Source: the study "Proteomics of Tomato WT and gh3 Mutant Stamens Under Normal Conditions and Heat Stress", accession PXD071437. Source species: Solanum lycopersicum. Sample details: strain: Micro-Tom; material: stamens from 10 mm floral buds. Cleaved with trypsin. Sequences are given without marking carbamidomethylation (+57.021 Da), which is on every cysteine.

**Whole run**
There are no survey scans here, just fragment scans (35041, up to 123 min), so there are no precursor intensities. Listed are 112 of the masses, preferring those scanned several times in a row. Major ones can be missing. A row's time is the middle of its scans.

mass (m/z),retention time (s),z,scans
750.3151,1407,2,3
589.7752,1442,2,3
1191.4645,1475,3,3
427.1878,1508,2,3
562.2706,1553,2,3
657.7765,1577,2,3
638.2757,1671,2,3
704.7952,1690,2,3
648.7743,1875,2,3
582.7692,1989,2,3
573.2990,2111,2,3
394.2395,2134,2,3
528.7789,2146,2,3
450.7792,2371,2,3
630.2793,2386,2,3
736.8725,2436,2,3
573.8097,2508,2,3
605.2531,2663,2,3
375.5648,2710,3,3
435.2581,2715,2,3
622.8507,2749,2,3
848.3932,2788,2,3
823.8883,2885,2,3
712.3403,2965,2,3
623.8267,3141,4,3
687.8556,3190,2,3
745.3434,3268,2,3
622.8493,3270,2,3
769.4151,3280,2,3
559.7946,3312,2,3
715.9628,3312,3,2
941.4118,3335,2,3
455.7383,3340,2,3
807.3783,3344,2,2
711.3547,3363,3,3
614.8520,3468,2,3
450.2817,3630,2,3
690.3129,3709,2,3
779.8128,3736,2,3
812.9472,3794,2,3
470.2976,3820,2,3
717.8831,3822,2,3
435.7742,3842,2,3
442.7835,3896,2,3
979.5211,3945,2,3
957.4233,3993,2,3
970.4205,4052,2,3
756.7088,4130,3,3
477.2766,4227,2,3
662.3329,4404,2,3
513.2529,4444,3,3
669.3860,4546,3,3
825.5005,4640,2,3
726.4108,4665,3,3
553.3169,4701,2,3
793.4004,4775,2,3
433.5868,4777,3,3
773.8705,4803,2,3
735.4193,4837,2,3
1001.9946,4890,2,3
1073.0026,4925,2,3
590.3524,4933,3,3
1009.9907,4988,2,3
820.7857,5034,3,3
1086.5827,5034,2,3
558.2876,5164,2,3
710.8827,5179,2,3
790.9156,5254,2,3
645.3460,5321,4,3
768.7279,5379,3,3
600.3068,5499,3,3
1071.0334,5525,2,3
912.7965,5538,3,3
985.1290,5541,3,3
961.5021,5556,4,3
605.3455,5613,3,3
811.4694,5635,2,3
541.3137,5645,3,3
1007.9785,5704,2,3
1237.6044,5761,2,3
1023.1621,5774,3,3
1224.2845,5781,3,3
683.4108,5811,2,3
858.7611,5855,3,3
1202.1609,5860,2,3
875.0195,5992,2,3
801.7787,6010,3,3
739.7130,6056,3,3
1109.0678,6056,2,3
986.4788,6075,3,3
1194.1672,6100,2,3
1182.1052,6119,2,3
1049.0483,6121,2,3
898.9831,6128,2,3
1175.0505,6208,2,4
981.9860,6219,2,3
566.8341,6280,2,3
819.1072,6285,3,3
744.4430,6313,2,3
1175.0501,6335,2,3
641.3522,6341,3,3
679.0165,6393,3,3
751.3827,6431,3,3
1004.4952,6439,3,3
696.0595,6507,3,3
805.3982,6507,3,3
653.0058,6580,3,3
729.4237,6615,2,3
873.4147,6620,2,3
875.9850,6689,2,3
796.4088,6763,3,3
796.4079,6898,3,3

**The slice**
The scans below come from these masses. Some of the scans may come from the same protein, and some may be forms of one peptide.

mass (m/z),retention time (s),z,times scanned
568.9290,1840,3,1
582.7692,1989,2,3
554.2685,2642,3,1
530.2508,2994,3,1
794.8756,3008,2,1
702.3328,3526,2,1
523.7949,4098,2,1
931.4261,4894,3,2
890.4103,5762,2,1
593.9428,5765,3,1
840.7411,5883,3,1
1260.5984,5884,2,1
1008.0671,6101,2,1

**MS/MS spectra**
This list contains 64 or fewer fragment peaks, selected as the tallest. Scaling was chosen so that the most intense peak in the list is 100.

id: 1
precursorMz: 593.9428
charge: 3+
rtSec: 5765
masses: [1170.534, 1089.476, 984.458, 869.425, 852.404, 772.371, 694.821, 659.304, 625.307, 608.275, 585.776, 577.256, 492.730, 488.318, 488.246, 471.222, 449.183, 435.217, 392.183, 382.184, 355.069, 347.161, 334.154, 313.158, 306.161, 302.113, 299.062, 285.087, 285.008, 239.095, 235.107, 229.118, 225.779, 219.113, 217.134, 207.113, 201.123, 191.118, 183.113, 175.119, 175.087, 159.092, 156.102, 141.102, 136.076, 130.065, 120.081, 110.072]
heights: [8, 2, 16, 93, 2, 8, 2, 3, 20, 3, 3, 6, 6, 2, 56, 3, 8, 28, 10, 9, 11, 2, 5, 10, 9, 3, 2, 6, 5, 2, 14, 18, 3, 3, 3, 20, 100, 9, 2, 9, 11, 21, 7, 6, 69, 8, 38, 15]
ID: DIYAFWDPFHPSER
Posterior probability: 80%
Other possibilities: DLYAFWDPFHPSER (15%)
Protein: Uncharacterized protein (LOC101244365, A0A3Q7G198)
Peak annotations under the best match: y1 (175.119), y4 (488.246), y5 (625.307), y5(2+) (313.158), y6 (772.371), y7 (869.425), y7(2+) (435.217), y8 (984.458), y8(2+) (492.730), y9 (1170.534), y9(2+) (585.776), y10(2+) (659.304), y11(2+) (694.821), b2 (229.118), b3 (392.183), y4-NH3 (471.222), y5-NH3 (608.275), y7-NH3 (852.404), y9-NH3(2+) (577.256), a2 (201.123), internal-AF-CO (191.118), internal-YA-CO (207.113), internal-AF (219.113), internal-YA (235.107), internal-WD (302.113), internal-FW-CO (306.161), internal-FW (334.154), internal-FWD (449.183), imm H (110.072), imm F (120.081), imm Y (136.076), imm W (159.092)

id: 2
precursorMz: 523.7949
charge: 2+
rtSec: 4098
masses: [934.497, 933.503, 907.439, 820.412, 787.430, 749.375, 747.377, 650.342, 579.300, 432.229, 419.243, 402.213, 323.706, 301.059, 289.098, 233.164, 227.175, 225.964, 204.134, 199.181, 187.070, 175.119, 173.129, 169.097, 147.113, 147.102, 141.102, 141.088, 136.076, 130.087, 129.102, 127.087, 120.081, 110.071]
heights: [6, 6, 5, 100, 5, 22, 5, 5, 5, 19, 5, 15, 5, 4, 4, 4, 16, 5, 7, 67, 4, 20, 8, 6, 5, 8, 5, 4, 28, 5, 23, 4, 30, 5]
ID: LIAGCIPFR
Posterior probability: 90%
Protein: Nudix hydrolase domain-containing protein (LOC101244916, A0A3Q7IKY4)
Peak annotations: y1 (175.119), y3 (419.243), y6 (749.375), y7 (820.412), y8 (933.503), b2 (227.175), y3-NH3 (402.213), a2 (199.181), internal-AGC (289.098), imm F (120.081)

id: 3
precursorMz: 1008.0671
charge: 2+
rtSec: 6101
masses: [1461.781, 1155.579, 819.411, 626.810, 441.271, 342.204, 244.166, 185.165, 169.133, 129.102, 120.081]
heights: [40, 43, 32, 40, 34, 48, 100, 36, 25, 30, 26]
ID: IVEVLMINSTSGPGLLFPK
Posterior probability: 60%
Protein: Nudix hydrolase domain-containing protein (LOC101244916, A0A3Q7IKY4), if the peptide is right
Peak annotations: y2 (244.166), y14 (1461.781), b3 (342.204), b4 (441.271), y1-H2O (129.102), a2 (185.165), imm F (120.081)

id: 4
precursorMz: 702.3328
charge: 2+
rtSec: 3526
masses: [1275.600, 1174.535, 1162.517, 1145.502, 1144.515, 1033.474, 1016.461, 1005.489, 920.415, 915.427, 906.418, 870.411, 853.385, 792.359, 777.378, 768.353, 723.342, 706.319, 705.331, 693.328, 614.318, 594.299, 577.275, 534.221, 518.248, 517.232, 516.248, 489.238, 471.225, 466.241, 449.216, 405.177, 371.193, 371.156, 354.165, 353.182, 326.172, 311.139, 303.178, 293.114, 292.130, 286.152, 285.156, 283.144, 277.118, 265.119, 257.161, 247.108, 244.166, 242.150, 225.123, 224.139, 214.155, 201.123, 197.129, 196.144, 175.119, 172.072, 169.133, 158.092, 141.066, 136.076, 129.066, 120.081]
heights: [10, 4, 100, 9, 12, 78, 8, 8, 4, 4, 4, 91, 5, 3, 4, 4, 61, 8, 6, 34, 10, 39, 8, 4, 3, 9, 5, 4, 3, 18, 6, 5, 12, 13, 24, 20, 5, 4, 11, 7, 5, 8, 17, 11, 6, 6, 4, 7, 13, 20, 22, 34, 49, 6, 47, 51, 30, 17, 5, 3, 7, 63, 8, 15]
ID: QLEYFEQYQR
Posterior probability: 99%
Protein: Uncharacterized protein (LOC101244365, A0A3Q7G198)
Peak annotations: y1 (175.119), y2 (303.178), y3 (466.241), y4 (594.299), y5 (723.342), y6 (870.411), y7 (1033.474), y8 (1162.517), y9 (1275.600), b2 (242.150), b3 (371.193), y1-NH3 (158.092), y2-NH3 (286.152), y3-NH3 (449.216), y4-NH3 (577.275), y5-H2O (705.331), y5-NH3 (706.319), y6-NH3 (853.385), y8-H2O (1144.515), b2-H2O (224.139), b2-NH3 (225.123), b3-H2O (353.182), b3-NH3 (354.165), b4-H2O (516.248), b6-H2O (792.359), b7-H2O (920.415), a2 (214.155), prec-H2O(2+) (693.328), internal-EY-CO (265.119), internal-FE (277.118), internal-YF-CO (283.144), internal-QY (292.130), internal-EY (293.114), internal-YF (311.139), internal-FEQ (405.177), imm F (120.081), imm Y (136.076)
Likely co-fragmented peptide: GNLIVEYPGTDPK/2 at m/z 701.86, with b2 (172.072), y2 (244.166), b3 (285.156), y6 (614.318), y7 (777.378), y8 (906.418), y9 (1005.489)

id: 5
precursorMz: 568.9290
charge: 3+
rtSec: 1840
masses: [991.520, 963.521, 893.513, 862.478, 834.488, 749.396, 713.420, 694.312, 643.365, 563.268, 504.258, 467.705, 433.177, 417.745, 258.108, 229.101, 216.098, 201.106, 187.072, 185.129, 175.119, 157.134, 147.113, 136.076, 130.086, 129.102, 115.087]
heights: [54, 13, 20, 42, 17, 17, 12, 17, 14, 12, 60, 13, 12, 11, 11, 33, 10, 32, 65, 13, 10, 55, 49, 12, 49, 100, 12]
ID: not identified

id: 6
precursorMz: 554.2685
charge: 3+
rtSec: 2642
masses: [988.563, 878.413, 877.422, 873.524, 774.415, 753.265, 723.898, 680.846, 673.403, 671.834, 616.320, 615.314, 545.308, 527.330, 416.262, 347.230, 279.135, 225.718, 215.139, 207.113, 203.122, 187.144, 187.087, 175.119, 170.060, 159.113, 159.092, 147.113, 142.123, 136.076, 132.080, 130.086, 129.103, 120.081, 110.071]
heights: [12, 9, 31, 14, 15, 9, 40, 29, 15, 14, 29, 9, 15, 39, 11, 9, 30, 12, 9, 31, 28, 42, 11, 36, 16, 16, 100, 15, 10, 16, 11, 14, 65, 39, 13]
ID: GGWENDETVKEAAVR
Posterior probability: 99%
Protein: Nudix hydrolase domain-containing protein (LOC101244916, A0A3Q7IKY4)
Peak annotations: y1 (175.119), y4 (416.262), y5 (545.308), y6 (673.403), y8 (873.524), y11(2+) (616.320), y12(2+) (680.846), y12-H2O(2+) (671.834), imm W (159.092)

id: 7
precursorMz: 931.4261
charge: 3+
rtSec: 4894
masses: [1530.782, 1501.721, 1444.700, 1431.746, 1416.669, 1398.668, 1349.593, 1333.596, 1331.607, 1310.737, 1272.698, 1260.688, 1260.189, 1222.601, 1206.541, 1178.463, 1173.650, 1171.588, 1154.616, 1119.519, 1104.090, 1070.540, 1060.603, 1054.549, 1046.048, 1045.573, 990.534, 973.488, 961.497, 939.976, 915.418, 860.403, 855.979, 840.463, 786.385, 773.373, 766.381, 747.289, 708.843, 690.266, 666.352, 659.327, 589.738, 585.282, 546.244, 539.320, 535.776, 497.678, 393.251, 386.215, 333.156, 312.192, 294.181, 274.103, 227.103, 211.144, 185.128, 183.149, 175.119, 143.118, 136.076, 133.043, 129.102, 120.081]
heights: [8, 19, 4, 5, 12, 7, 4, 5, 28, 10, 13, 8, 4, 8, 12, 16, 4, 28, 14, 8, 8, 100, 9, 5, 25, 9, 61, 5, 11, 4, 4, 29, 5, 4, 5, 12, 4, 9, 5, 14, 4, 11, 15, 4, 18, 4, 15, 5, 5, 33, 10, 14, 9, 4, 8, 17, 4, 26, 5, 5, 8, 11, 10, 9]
ID: IACCGQGPYNGIGLCTPLSNLCPNR
Posterior probability: 99%
Protein: Uncharacterized protein (LOC101244365, A0A3Q7G198)
Peak annotations: y1 (175.119), y3 (386.215), y4 (546.244), y5 (659.327), y6 (773.373), y7 (860.403), y8 (973.488), y9 (1070.540), y9(2+) (535.776), y10 (1171.588), y11 (1331.607), y12 (1444.700), y13 (1501.721), b2 (185.128), b6 (690.266), b7 (747.289), b11 (1178.463), internal-PL-CO (183.149), internal-PL (211.144), internal-TPL-H2O (294.181), internal-TPL (312.192), imm C(cam) (133.043), imm Y (136.076)

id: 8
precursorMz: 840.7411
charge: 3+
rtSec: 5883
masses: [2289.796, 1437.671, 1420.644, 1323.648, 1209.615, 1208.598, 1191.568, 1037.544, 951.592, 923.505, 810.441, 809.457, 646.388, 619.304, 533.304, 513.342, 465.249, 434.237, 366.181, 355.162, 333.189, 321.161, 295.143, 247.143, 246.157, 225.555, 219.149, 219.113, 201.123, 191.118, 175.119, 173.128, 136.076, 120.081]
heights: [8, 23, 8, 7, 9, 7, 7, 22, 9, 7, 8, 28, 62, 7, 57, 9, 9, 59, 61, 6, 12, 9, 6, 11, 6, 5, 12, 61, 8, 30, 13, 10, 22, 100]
ID: AFFVFGDSLVDNGNNNYLVTSAR
Posterior probability: 99%
Protein: Uncharacterized protein (LOC101244365, A0A3Q7G198)
Peak annotations: y1 (175.119), y2 (246.157), y3 (333.189), y4 (434.237), y5 (533.304), y6 (646.388), y7 (809.457), y8 (923.505), y9 (1037.544), y11 (1208.598), y13 (1437.671), b2 (219.113), b3 (366.181), b4 (465.249), y11-NH3 (1191.568), y13-NH3 (1420.644), a2 (191.118), internal-SL-CO (173.128), internal-SL (201.123), internal-FV-CO (219.149), internal-FV (247.143), internal-FF (295.143), imm F (120.081), imm Y (136.076)

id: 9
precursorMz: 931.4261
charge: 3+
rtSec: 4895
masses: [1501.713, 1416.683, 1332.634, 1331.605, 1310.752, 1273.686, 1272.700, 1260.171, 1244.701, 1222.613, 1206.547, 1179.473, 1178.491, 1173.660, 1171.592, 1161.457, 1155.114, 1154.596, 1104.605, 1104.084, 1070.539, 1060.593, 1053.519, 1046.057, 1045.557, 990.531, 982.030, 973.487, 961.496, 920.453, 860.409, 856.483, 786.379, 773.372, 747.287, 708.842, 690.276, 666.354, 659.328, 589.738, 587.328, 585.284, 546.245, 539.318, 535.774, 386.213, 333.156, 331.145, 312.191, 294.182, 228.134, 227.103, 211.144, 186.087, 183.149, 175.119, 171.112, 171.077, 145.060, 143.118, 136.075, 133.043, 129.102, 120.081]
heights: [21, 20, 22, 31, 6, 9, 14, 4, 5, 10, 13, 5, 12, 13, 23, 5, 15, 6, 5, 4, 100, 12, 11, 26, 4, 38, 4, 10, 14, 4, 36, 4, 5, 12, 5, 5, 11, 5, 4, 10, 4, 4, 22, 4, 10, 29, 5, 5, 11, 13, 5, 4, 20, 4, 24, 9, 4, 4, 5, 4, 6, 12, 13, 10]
The same precursor as scan 7 and at about the same time. Shared peaks include scan 7's y6, y7, y8, y9, y9(2+), y10, y11 and y13.
ID: IACCGQGPYNGIGLCTPLSNLCPNR
Posterior probability: 99%
Protein: Uncharacterized protein (LOC101244365, A0A3Q7G198)
Peak annotations: y1 (175.119), y3 (386.213), y4 (546.245), y5 (659.328), y6 (773.372), y7 (860.409), y8 (973.487), y9 (1070.539), y9(2+) (535.774), y10 (1171.592), y11 (1331.605), y13 (1501.713), b6 (690.276), b7 (747.287), y9-NH3 (1053.519), b11-NH3 (1161.457), internal-GI-CO (143.118), internal-GI (171.112), internal-PL-CO (183.149), internal-GQ (186.087), internal-PL (211.144), internal-NL (228.134), internal-TPL-H2O (294.182), internal-TPL (312.191), internal-GLC (331.145), imm C(cam) (133.043), imm Y (136.075)

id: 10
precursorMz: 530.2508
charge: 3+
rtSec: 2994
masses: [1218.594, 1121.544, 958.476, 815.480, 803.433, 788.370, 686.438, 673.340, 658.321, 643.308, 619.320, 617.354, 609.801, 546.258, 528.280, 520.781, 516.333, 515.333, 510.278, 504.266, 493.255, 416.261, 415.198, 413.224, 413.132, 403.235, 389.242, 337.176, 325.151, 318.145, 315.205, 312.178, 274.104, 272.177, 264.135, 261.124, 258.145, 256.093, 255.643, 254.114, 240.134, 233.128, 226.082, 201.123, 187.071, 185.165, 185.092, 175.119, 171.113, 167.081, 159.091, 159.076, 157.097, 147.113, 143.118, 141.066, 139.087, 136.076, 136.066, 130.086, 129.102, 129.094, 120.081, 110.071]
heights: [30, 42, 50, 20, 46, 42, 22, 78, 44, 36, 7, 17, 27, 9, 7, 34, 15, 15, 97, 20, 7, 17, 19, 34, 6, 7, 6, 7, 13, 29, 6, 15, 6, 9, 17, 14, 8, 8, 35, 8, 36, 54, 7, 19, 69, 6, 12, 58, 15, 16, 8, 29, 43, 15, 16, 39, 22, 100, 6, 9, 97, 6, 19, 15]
ID: ADSPPYGIDYPTHR
Posterior probability: 99%
Protein: Uncharacterized protein (LOC101244365, A0A3Q7G198)
Peak annotations: y1 (175.119), y2 (312.178), y3 (413.224), y4 (510.278), y4(2+) (255.643), y5 (673.340), y5(2+) (337.176), y6 (788.370), y8 (958.476), y9 (1121.544), y10 (1218.594), y10(2+) (609.801), y11(2+) (658.321), b2 (187.071), b3 (274.104), y4-NH3 (493.255), b3-H2O (256.093), a2 (159.076), internal-GI-CO (143.118), internal-SP-CO (157.097), internal-SP-H2O (167.081), internal-GI (171.113), internal-SP (185.092), internal-PY-CO (233.128), internal-PY (261.124), internal-PYG (318.145), internal-PPYG (415.198), internal-PPYGI (528.280), internal-PYGID (546.258), internal-PPYGID (643.308), imm H (110.071), imm Y (136.076)

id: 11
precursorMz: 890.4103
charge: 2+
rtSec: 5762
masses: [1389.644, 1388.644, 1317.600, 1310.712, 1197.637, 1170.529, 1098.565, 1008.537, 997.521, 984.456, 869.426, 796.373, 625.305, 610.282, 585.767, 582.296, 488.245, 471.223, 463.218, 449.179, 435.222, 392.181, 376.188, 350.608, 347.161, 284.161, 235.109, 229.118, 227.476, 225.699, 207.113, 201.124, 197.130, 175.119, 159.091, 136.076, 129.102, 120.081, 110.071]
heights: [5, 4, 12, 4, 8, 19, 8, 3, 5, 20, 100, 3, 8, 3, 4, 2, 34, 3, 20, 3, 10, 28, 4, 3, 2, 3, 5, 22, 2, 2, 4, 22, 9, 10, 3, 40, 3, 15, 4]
ID: DIYAFWDPFHPSER
Posterior probability: 85%
Other possibilities: DLYAFWDPFHPSER (15%)
Protein: Uncharacterized protein (LOC101244365, A0A3Q7G198)
Peak annotations under the best match: y1 (175.119), y4 (488.245), y5 (625.305), y7 (869.426), y7(2+) (435.222), y8 (984.456), y9 (1170.529), y9(2+) (585.767), y10 (1317.600), y11 (1388.644), b2 (229.118), b3 (392.181), b4 (463.218), b5 (610.282), b6 (796.373), b11 (1389.644), y4-NH3 (471.223), a2 (201.124), a5 (582.296), internal-YA-CO (207.113), internal-YA (235.109), internal-FWD (449.179), imm H (110.071), imm F (120.081), imm Y (136.076), imm W (159.091)

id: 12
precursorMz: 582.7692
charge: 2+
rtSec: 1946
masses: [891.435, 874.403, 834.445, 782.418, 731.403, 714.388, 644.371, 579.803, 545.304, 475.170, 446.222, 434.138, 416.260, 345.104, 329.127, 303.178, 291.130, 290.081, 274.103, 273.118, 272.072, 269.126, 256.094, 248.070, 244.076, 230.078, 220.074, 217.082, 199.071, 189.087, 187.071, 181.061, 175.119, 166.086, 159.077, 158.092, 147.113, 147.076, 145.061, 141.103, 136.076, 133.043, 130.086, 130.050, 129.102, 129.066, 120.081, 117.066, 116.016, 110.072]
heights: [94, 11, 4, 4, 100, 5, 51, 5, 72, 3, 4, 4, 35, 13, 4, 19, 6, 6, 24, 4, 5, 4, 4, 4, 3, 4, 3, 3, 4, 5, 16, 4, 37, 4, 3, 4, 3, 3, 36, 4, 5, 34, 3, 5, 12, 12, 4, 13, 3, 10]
ID: SGECSVELQR
Posterior probability: 99%
Protein: Uncharacterized protein (LOC101244365, A0A3Q7G198)
Peak annotations: y1 (175.119), y2 (303.178), y3 (416.260), y4 (545.304), y5 (644.371), y6 (731.403), y7 (891.435), y7(2+) (446.222), b2 (145.061), b3 (274.103), b4 (434.138), y1-NH3 (158.092), y7-NH3 (874.403), b3-H2O (256.094), a2 (117.066), internal-GE-CO (159.077), internal-GE (187.071), internal-CS-CO (220.074), internal-CS (248.070), internal-EC-H2O (272.072), internal-EC (290.081), imm C(cam) (133.043)

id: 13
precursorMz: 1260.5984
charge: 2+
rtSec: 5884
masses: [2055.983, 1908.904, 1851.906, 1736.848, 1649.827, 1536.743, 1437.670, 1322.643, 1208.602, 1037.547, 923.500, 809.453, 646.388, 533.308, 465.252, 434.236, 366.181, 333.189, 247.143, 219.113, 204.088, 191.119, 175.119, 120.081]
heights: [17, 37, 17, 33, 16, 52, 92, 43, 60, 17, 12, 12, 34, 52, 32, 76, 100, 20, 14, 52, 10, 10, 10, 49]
The same neutral mass as scan 8, at another charge and at about the same time. Shared peaks include scan 8's y4, y5, y6, y7, y8, y9, y11 and y13.
ID: AFFVFGDSLVDNGNNNYLVTSAR
Posterior probability: 90%
Protein: Uncharacterized protein (LOC101244365, A0A3Q7G198)
Peak annotations: y1 (175.119), y3 (333.189), y4 (434.236), y5 (533.308), y6 (646.388), y7 (809.453), y8 (923.500), y9 (1037.547), y11 (1208.602), y12 (1322.643), y13 (1437.670), y14 (1536.743), y15 (1649.827), y16 (1736.848), y17 (1851.906), y18 (1908.904), y19 (2055.983), b2 (219.113), b3 (366.181), b4 (465.252), a2 (191.119), internal-FV (247.143), imm F (120.081)

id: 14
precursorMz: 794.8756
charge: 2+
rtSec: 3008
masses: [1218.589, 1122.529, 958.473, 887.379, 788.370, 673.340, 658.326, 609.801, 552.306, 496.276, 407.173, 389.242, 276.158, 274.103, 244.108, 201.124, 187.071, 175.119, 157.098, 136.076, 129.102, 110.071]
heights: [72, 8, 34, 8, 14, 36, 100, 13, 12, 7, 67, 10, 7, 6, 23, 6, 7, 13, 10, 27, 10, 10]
Same neutral mass as scan 10, in a different charge state and at about the same time. The peaks in common include scan 10's b3, y1, y5, y6, y8, y10, y10(2+) and y11(2+).
ID: ADSPPYGIDYPTHR
Posterior probability: 99%
Protein: Uncharacterized protein (LOC101244365, A0A3Q7G198)
Peak annotations: y1 (175.119), y5 (673.340), y6 (788.370), y8 (958.473), y10 (1218.589), y10(2+) (609.801), y11(2+) (658.326), b2 (187.071), b3 (274.103), imm H (110.071), imm Y (136.076)

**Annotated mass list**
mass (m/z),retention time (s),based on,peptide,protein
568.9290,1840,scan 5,unknown,-
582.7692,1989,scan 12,SGECSVELQR,Uncharacterized protein (A0A3Q7G198)
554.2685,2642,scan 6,GGWENDETVKEAAVR,Nudix hydrolase domain-containing protein (A0A3Q7IKY4)
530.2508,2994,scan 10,ADSPPYGIDYPTHR,Uncharacterized protein (A0A3Q7G198)
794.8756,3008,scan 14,ADSPPYGIDYPTHR,Uncharacterized protein (A0A3Q7G198)
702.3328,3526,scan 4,QLEYFEQYQR,Uncharacterized protein (A0A3Q7G198)
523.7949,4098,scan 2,LIAGCIPFR,Nudix hydrolase domain-containing protein (A0A3Q7IKY4)
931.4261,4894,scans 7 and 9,IACCGQGPYNGIGLCTPLSNLCPNR,Uncharacterized protein (A0A3Q7G198)
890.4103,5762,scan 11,DIYAFWDPFHPSER,Uncharacterized protein (A0A3Q7G198)
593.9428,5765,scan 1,DIYAFWDPFHPSER (I or L uncertain),Uncharacterized protein (A0A3Q7G198)
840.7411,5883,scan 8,AFFVFGDSLVDNGNNNYLVTSAR,Uncharacterized protein (A0A3Q7G198)
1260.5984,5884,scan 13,AFFVFGDSLVDNGNNNYLVTSAR,Uncharacterized protein (A0A3Q7G198)
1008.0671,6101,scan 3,IVEVLMINSTSGPGLLFPK (uncertain),"Nudix hydrolase domain-containing protein (A0A3Q7IKY4), if the peptide is right"

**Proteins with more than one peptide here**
- Scans 1, 4, 7, 8, 9, 10, 11, 12, 13 and 14: 6 peptides of Uncharacterized protein (LOC101244365, A0A3Q7G198). These scans cover residues 31-67, 134-143, 237-246 and 297-335 of its 367 residues.
- Scans 2 and 6: 2 peptides of Nudix hydrolase domain-containing protein (LOC101244916, A0A3Q7IKY4). These scans cover residues 21-29 and 63-77 of its 179 residues. Scan 3 may belong here too.